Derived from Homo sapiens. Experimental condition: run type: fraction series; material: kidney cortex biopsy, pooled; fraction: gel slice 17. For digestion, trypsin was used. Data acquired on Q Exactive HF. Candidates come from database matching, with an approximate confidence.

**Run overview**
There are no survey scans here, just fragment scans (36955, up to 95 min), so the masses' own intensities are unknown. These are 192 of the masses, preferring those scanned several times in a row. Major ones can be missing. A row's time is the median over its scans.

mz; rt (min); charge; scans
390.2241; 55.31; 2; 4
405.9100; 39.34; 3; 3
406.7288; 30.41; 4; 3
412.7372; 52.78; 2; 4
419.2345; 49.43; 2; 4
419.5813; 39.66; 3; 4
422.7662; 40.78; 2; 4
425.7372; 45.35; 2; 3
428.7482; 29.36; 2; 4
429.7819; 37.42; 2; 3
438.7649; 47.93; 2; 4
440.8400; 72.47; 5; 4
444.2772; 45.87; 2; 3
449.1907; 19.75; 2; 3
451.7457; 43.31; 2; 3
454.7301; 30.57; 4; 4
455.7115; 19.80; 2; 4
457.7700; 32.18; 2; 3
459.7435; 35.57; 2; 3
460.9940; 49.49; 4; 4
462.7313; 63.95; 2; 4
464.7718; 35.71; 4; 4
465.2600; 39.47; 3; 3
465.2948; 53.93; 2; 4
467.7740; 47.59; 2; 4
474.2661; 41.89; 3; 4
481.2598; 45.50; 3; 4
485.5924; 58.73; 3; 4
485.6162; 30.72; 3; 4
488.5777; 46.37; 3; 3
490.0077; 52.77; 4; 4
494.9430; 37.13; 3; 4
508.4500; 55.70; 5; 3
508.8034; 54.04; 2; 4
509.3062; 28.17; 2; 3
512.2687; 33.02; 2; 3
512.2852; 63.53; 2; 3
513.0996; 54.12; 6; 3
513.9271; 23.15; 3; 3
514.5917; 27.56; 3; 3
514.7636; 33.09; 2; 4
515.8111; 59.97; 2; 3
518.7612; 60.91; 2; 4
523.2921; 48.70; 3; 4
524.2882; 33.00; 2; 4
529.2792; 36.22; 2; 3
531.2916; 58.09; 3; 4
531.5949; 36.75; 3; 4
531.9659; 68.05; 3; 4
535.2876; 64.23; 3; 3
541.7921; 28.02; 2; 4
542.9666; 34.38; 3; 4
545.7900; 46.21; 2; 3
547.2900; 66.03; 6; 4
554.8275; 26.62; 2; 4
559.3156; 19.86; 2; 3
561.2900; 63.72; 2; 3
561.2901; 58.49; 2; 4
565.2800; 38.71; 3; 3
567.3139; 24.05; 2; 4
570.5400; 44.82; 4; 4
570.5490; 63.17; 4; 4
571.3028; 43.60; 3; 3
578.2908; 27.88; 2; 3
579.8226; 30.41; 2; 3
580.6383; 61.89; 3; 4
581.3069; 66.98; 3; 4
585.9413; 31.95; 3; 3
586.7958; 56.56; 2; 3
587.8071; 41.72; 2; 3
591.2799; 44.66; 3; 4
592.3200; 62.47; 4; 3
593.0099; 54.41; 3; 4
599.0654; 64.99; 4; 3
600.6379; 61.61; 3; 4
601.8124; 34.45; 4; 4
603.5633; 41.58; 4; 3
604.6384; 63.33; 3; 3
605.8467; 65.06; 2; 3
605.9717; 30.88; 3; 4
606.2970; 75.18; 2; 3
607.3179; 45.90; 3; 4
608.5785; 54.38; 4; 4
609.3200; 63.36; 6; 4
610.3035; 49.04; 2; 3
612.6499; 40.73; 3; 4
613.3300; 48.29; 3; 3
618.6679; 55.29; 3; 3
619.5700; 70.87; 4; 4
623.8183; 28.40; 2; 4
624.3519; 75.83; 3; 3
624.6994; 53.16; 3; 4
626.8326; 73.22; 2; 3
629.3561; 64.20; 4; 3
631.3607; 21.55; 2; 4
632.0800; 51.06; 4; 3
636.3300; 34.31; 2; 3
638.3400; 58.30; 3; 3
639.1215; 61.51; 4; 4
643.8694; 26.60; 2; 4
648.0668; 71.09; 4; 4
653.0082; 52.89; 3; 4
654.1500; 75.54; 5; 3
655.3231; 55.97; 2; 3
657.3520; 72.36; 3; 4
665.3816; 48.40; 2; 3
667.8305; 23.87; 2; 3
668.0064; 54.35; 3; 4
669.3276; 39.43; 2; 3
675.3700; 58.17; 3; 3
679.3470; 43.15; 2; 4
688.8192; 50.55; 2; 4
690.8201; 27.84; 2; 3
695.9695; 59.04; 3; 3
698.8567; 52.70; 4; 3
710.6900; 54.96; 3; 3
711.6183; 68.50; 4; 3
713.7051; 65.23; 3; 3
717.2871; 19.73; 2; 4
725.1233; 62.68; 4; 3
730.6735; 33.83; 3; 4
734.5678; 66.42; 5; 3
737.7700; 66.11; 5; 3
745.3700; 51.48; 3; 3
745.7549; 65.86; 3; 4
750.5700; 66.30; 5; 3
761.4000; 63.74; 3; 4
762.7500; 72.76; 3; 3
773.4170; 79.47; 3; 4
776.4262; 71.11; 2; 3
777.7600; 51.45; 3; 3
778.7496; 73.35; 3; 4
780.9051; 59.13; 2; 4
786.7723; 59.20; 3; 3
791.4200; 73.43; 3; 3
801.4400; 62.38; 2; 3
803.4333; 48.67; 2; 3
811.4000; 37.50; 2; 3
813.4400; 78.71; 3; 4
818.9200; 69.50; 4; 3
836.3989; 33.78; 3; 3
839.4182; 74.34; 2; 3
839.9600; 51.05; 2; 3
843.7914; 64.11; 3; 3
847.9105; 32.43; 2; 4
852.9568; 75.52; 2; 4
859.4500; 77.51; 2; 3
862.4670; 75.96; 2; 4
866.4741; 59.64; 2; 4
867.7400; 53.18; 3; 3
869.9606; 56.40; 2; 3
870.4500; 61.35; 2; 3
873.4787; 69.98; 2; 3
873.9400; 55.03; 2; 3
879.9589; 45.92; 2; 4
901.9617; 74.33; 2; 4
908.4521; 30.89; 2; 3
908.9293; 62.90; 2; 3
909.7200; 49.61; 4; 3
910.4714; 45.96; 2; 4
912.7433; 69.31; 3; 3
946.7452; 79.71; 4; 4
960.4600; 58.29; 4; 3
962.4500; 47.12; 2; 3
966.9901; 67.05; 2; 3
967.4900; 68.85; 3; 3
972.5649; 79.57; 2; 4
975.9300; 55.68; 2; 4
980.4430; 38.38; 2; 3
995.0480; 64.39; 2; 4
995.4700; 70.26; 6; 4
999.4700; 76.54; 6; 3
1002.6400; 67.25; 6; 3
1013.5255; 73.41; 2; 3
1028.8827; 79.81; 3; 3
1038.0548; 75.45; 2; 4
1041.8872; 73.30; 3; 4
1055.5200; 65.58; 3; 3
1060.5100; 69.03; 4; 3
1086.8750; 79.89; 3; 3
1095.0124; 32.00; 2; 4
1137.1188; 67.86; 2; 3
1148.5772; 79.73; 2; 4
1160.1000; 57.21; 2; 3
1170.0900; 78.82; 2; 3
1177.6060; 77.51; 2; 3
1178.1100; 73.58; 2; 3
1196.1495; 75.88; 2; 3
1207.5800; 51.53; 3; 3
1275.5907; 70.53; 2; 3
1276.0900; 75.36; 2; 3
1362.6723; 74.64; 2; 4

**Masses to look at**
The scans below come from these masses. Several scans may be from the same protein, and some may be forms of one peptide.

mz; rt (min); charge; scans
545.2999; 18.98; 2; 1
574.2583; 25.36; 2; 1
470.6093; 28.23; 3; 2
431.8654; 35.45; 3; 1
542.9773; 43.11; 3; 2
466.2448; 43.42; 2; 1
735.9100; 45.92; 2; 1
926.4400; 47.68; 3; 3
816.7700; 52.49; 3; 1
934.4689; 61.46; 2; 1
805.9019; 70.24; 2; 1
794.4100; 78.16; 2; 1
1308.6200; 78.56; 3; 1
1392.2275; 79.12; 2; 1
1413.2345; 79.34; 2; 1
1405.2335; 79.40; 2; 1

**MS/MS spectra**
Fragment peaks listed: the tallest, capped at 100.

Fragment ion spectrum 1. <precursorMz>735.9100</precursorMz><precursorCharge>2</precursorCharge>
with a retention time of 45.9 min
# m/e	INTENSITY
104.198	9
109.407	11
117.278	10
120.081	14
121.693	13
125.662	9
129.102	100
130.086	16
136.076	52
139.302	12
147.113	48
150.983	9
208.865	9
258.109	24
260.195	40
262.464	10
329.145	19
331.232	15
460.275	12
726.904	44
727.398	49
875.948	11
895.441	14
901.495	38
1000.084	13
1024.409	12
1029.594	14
Best match: QEALKNDLVEALK [99%]
What each peak is: 129.102 is y1-18 | 130.086 is y1-17 | 147.113 is y1 | 258.109 is b2 | 260.195 is y2 | 329.145 is b3 | 331.232 is y3 | 460.275 is y4 | 726.904 is precursor-18^2 | 727.398 is precursor-17^2 | 895.441 is b8-17 | 901.495 is y8 | 1029.594 is y9

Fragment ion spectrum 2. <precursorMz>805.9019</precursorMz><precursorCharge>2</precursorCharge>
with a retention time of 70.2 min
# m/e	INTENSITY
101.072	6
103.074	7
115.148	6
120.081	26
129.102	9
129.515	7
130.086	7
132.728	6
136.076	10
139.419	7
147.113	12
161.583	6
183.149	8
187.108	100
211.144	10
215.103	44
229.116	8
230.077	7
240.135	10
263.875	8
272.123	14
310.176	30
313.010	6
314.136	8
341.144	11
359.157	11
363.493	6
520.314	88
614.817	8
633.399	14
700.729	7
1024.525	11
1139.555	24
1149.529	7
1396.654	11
Best match: DVGSLDFEDLPLYK [99%]
What each peak is: 120.081 is immonium F | 129.102 is y1-18 | 130.086 is y1-17 | 136.076 is immonium Y | 147.113 is y1 | 183.149 is int LP-28 | 187.108 is a2 | 211.144 is int LP | 215.103 is b2 | 229.116 is int LD | 272.123 is b3 | 310.176 is y2 | 341.144 is b4-18 | 359.157 is b4 | 520.314 is y4 | 633.399 is y5 | 1024.525 is y8 | 1139.555 is y9

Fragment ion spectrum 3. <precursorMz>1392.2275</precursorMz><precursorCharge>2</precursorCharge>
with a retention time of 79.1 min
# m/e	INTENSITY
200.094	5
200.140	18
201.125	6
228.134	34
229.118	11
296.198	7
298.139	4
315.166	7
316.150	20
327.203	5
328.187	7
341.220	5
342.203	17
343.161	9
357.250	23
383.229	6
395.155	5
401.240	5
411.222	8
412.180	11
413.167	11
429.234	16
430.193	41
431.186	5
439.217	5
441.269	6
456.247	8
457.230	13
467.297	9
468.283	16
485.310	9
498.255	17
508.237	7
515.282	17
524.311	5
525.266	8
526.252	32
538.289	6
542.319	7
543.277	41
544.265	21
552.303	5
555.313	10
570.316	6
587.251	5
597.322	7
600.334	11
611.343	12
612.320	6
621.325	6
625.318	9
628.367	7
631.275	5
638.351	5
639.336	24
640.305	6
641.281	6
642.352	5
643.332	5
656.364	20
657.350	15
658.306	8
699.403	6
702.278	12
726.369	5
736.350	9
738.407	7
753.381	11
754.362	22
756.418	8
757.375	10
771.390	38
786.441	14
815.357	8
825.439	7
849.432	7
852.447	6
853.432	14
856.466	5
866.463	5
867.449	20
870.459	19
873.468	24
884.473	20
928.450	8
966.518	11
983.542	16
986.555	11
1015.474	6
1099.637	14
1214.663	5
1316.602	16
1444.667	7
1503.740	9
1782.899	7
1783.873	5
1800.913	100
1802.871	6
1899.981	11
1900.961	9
Best match: NLSDLIDLVPSLC(+57.02)EDLLSSVDQPLK [99%]
What each peak is: 200.140 is a2 | 201.125 is int LS | 228.134 is b2 | 229.118 is int DL | 298.139 is b3-17 | 315.166 is b3 | 316.150 is int LSD | 328.187 is int DLV | 342.203 is int DLI | 343.161 is int VDQ | 357.250 is y3 | 401.240 is int LLSS | 412.180 is b4-18 | 413.167 is b4-17 | 429.234 is int LSDL | 430.193 is b4 | 441.269 is int IDLV | 457.230 is int DLID | 467.297 is y4-18 | 468.283 is y4-17 | 485.310 is y4 | 515.282 is a5 | 525.266 is b5-18 | 526.252 is b5-17 | 543.277 is b5 | 587.251 is int PSLC(+57.02)E | 600.334 is y5 | 628.367 is a6 | 638.351 is b6-18 | 639.336 is b6-17 | 656.364 is b6 | 699.403 is y6 | 702.278 is int PSLC(+57.02)ED | 753.381 is b7-18 | 754.362 is b7-17 | 771.390 is b7 | 786.441 is y7 | 866.463 is b8-18 | 867.449 is b8-17 | 873.468 is y8 | 884.473 is b8 | 966.518 is b9-17 | 983.542 is b9 | 986.555 is y9 | 1099.637 is y10 | 1214.663 is y11 | 1503.740 is y13 | 1782.899 is y16-18 | 1783.873 is y16-17 | 1800.913 is y16 | 1899.981 is y17

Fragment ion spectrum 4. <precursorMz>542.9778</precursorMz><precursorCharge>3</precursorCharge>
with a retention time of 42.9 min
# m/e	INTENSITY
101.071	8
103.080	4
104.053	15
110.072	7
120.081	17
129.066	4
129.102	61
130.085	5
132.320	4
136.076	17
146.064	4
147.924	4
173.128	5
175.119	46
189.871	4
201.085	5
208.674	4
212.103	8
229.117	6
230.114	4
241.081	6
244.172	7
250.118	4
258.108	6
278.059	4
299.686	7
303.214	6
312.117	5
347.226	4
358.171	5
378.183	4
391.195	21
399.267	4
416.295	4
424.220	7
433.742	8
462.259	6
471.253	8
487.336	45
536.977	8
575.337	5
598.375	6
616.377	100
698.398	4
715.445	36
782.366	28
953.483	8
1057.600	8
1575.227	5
Compared with scan 1, the neutral mass is about 156.11 Da heavier. The peaks in common include that scan's b2. Shifted by that mass: that scan's y1 to 303.214 (y2 here), y2 to 416.295 (y3 here), y3 to 487.336 (y4 here), y4 to 616.377 (y5 here), y8 to 1057.600 (y9 here).
Best match: QEALKNDLVEALKR [99%]
What each peak is: 101.071 is a1 | 175.119 is y1 | 201.085 is int EA | 229.117 is int DL | 230.114 is a2 | 241.081 is b2-17 | 244.172 is y4^2 | 258.108 is b2 | 299.686 is y5-18^2 | 303.214 is y2 | 312.117 is b3-17 | 358.171 is int KND | 391.195 is b7-18^2 | 399.267 is y3-17 | 416.295 is y3 | 424.220 is b4-18 | 471.253 is int LKND | 487.336 is y4 | 536.977 is precursor-18^3 | 598.375 is y5-18 | 616.377 is y5 | 715.445 is y6 | 782.366 is b7-17 | 1057.600 is y9

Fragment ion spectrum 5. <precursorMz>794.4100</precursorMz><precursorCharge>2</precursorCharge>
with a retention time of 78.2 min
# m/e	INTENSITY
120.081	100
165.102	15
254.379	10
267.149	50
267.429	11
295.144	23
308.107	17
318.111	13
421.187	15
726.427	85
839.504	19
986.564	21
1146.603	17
Best match: FFFC(+57.02)FLPNIINR [90%]
What each peak is: 120.081 is immonium F | 267.149 is a2 | 295.144 is b2 | 308.107 is int FC(+57.02) | 421.187 is int C(+57.02)FL | 726.427 is y6 | 839.504 is y7 | 986.564 is y8 | 1146.603 is y9

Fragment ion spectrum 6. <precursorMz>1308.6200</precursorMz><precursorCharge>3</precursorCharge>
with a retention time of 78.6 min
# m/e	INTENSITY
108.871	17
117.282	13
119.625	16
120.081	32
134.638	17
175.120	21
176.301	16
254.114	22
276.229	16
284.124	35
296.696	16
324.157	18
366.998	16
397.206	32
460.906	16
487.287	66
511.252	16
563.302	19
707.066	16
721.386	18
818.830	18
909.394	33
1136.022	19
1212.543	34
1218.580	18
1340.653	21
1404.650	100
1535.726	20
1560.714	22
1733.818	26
Best match: GEPSSPGELN(+0.98)FPYLFQLLEDEGYKGFVGC(+57.02)EYQPR [70%]; GEPSSPGELNFPYLFQLLEDEGYKGFVGC(+57.02)EYQPR selected as M+1 [15%]
A deamidated peptide is hard to tell from a heavier isotope of the unmodified one.
What each peak is (best match): 120.081 is immonium F | 175.120 is y1 | 284.124 is b3 | 397.206 is int PGEL | 563.302 is y4 | 909.394 is y7 | 1136.022 is y19-17^2 | 1212.543 is y10 | 1340.653 is y11 | 1404.650 is y23^2 | 1535.726 is y25^2 | 1560.714 is y13 | 1733.818 is y29^2

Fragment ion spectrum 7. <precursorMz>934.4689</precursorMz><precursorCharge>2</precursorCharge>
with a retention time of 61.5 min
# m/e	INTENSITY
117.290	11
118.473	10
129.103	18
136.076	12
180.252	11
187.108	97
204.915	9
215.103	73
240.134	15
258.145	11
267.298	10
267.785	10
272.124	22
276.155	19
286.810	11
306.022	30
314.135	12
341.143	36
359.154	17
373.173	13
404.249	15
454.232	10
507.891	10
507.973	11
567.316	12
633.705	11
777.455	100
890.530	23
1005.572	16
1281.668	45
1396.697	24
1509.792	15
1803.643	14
Compared with scan 2, this peptide measures about 257.13 Da heavier. The peaks in common include that scan's b2, b3 and b4. Shifted by that mass: that scan's y1 to 404.249 (y3 here), y2 to 567.316 (y4 here), y4 to 777.455 (y6 here), y5 to 890.530 (y7 here), y8 to 1281.668 (y10 here).
Best match: DVGSLDFEDLPLYKEK [99%]
What each peak is: 129.103 is y1-18 | 136.076 is immonium Y | 187.108 is a2 | 215.103 is b2 | 258.145 is y2-18 | 272.124 is b3 | 276.155 is y2 | 341.143 is b4-18 | 359.154 is b4 | 373.173 is int GSLD | 404.249 is y3 | 454.232 is b5-18 | 567.316 is y4 | 777.455 is y6 | 890.530 is y7 | 1005.572 is y8 | 1281.668 is y10 | 1396.697 is y11 | 1509.792 is y12

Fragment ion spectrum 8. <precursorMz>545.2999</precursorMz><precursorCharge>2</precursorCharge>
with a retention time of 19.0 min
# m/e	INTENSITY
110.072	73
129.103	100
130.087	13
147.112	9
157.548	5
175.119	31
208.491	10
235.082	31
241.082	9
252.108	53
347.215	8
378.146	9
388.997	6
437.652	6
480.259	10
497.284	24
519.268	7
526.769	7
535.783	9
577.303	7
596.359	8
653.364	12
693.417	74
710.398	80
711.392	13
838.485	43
Best match: NHKGGVPPQR [99%]
What each peak is: 110.072 is immonium H | 175.119 is y1 | 235.082 is b2-17 | 252.108 is b2 | 480.259 is y4-17 | 497.284 is y4 | 596.359 is y5 | 653.364 is y6 | 710.398 is y7 | 838.485 is y8

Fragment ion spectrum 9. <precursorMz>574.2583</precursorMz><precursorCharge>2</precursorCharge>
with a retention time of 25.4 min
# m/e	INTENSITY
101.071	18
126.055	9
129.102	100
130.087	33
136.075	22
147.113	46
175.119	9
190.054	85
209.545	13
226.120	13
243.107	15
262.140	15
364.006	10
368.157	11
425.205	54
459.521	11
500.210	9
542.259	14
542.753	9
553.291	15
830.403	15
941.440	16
Best match: (+42.01)-M(+15.99)QNYKYDK [99%]
What each peak is: 101.071 is immonium Q | 129.102 is y1-18 | 130.087 is y1-17 | 136.075 is immonium Y | 147.113 is y1 | 190.054 is b1 | 243.107 is int QN | 262.140 is y2 | 368.157 is b3-64 | 425.205 is y3 | 542.259 is precursor-64^2 | 553.291 is y4 | 830.403 is y6 | 941.440 is y7-17

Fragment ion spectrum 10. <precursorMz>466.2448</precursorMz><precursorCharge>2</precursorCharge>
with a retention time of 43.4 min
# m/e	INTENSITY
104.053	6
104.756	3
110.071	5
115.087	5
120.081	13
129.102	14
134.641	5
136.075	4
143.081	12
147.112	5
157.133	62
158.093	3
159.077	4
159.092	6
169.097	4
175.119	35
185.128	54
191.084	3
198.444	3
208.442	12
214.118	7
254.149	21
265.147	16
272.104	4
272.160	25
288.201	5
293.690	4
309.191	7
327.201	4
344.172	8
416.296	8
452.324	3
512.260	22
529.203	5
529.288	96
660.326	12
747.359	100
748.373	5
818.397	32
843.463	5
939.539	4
Best match: LASMPAWR [99%]
What each peak is: 104.053 is immonium M | 157.133 is a2 | 158.093 is y1-17 | 159.077 is int AS | 159.092 is immonium W | 169.097 is int PA | 175.119 is y1 | 185.128 is b2 | 254.149 is b3-18 | 265.147 is y4^2 | 272.160 is b3 | 344.172 is y2-17 | 512.260 is y4-17 | 529.288 is y4 | 660.326 is y5 | 747.359 is y6 | 818.397 is y7

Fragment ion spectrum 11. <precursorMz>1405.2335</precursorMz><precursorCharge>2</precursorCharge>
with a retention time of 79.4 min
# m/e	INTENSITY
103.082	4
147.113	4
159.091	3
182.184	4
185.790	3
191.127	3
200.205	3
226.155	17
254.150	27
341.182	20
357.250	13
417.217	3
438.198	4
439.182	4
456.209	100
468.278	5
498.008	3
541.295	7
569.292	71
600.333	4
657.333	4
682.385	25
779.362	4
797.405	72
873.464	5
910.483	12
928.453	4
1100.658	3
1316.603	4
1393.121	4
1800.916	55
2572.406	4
Relative to scan 3, the neutral mass is about 26.01 Da heavier. Recurring here: that scan's y3, y5, y8 and y16. Shifted by that mass: that scan's b2 to 254.150, b3 to 341.182, b4 to 456.209, b5 to 569.292, b6 to 682.385.
Best match: (+26.02)-NLSDLIDLVPSLC(+57.02)EDLLSSVDQPLK [90%]
What each peak is: 147.113 is y1 | 226.155 is a2 | 254.150 is b2 | 341.182 is b3 | 357.250 is y3 | 438.198 is b4-18 | 439.182 is b4-17 | 456.209 is b4 | 468.278 is y4-17 | 541.295 is a5 | 569.292 is b5 | 600.333 is y5 | 682.385 is b6 | 797.405 is b7 | 873.464 is y8 | 910.483 is b8 | 1800.916 is y16

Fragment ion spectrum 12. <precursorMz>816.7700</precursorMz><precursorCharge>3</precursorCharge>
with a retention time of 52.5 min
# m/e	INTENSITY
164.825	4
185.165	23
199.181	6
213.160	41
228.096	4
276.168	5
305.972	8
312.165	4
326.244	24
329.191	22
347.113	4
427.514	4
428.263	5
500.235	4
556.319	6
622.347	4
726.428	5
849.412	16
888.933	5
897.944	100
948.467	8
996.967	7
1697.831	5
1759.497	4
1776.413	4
Best match: LVLINTPPGDQEKGEMGLGAVPGR [90%]
What each peak is: 185.165 is a2 | 213.160 is b2 | 312.165 is y3-17 | 326.244 is b3 | 329.191 is y3 | 428.263 is y4 | 556.319 is y6 | 726.428 is y8 | 849.412 is y17^2 | 888.933 is y18-18^2 | 897.944 is y18^2 | 948.467 is y19^2 | 996.967 is y20-17^2 | 1697.831 is y17

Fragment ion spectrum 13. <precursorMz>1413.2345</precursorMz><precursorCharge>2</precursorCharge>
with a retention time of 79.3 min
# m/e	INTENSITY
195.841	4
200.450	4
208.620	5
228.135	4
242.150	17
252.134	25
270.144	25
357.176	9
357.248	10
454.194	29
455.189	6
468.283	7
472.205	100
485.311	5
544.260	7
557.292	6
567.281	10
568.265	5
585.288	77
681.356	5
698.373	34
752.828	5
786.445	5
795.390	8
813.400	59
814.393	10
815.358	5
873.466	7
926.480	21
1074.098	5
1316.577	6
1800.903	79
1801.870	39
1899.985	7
Compared with scan 3, this peptide measures about 42.01 Da heavier. Recurring here: that scan's y3, y4, y7, y8, y16 and y17. Moved by the same mass: that scan's b2 to 270.144, b3 to 357.176, b4 to 472.205, b5 to 585.288, b6 to 698.373.
Best match: (+42.01)-NLSDLIDLVPSLC(+57.02)EDLLSSVDQPLK [90%]
What each peak is: 242.150 is a2 | 252.134 is b2-18 | 270.144 is b2 | 357.176 is b3 | 357.248 is y3 | 454.194 is b4-18 | 468.283 is y4-17 | 472.205 is b4 | 485.311 is y4 | 557.292 is a5 | 567.281 is b5-18 | 568.265 is b5-17 | 585.288 is b5 | 681.356 is b6-17 | 698.373 is b6 | 786.445 is y7 | 795.390 is b7-18 | 813.400 is b7 | 873.466 is y8 | 926.480 is b8 | 1800.903 is y16 | 1899.985 is y17

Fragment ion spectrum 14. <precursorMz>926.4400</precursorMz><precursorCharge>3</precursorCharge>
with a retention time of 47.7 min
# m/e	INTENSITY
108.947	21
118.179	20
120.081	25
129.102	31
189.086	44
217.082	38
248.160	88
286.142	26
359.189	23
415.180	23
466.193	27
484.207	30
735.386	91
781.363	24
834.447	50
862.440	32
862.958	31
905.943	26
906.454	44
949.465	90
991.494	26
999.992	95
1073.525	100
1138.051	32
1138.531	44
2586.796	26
Best match: no reliable match

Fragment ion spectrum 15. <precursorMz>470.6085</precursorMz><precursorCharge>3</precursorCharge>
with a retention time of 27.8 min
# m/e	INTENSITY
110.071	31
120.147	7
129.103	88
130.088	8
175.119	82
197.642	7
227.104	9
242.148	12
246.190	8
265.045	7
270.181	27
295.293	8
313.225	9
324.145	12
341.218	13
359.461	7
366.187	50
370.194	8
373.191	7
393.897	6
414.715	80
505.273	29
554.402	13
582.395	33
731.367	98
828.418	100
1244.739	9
Best match: KAGLVIPPEKSDR [90%]
What each peak is: 175.119 is y1 | 227.104 is int PE | 242.148 is int AGL | 270.181 is int GLV | 341.218 is int AGLV | 366.187 is y6^2 | 414.715 is y7^2 | 505.273 is y4 | 554.402 is a6 | 582.395 is b6 | 731.367 is y6 | 828.418 is y7

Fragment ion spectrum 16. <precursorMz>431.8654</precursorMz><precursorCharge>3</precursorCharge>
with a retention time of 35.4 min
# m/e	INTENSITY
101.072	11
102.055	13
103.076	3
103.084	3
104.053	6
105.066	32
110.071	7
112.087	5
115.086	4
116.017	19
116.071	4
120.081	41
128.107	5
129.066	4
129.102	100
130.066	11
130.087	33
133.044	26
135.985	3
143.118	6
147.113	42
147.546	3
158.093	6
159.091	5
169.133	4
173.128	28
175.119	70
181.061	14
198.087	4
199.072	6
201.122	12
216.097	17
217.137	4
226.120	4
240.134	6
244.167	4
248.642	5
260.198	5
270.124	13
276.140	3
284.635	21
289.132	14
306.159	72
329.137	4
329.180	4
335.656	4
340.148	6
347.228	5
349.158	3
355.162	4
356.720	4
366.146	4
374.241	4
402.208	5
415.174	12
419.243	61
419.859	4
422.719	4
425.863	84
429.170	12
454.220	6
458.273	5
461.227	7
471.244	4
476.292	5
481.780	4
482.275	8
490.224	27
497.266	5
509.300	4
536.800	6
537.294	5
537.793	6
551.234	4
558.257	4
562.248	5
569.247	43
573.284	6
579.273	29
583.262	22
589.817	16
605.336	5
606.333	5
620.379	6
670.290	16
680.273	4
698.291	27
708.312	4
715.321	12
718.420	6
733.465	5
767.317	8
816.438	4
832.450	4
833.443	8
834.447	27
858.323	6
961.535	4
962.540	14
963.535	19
Best match: QWRDEC(+57.02)LMR [99%]
What each peak is: 101.072 is a1 | 102.055 is immonium E | 104.053 is immonium M | 112.087 is immonium R-17 | 133.044 is immonium C(cam) | 158.093 is y1-17 | 159.091 is immonium W | 175.119 is y1 | 284.635 is b4-18^2 | 289.132 is y2-17 | 306.159 is y2 | 349.158 is b5-18^2 | 419.243 is y3 | 425.863 is precursor-18^3 | 429.170 is b6-18^2 | 454.220 is b3-17 | 471.244 is b3 | 490.224 is y7^2 | 551.234 is b8-18^2 | 562.248 is y4-17 | 569.247 is b4-17 | 579.273 is y4 | 583.262 is y8^2 | 698.291 is b5-17 | 708.312 is y5 | 715.321 is b5 | 858.323 is b6-17

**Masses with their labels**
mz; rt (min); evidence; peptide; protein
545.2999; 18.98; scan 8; NHKGGVPPQR; MRPS18B
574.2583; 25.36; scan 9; (+42.01)-M(+15.99)QNYKYDK; PLPP3
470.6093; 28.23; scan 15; KAGLVIPPEKSDR; MRPL45
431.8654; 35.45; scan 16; QWRDEC(+57.02)LMR; CRYL1
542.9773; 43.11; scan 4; QEALKNDLVEALKR; CAPZB
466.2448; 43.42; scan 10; LASMPAWR; ESPN
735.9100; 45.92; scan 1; QEALKNDLVEALK; CAPZB
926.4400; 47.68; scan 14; unassigned; -
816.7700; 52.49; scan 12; LVLINTPPGDQEKGEMGLGAVPGR; HYI
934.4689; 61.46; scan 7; DVGSLDFEDLPLYKEK; GDPD3
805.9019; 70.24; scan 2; DVGSLDFEDLPLYK; GDPD3
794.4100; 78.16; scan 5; FFFC(+57.02)FLPNIINR; GDPD3
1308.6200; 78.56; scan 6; GEPSSPGELN(+0.98)FPYLFQLLEDEGYKGFVGC(+57.02)EYQPR (uncertain); HYI
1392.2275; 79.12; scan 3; NLSDLIDLVPSLC(+57.02)EDLLSSVDQPLK; CAPZB
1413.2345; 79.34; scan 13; (+42.01)-NLSDLIDLVPSLC(+57.02)EDLLSSVDQPLK; CAPZB
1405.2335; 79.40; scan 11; (+26.02)-NLSDLIDLVPSLC(+57.02)EDLLSSVDQPLK; CAPZB

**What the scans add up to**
- Scans 1, 3, 4, 11 and 13: 3 peptides of F-actin-capping protein subunit beta (CAPZB, P47756). These scans cover residues 24-48 and 255-268 of its 272 residues.
- Scans 2, 5 and 7: 3 peptides of Lysophospholipase D GDPD3 (GDPD3, Q7L5L3). These scans cover residues 99-114 and 225-236 of its 318 residues.
- Scans 6 and 12: 2 peptides of Putative hydroxypyruvate isomerase (HYI, Q5T013). These scans cover residues 59-82 and 220-253 of its 277 residues.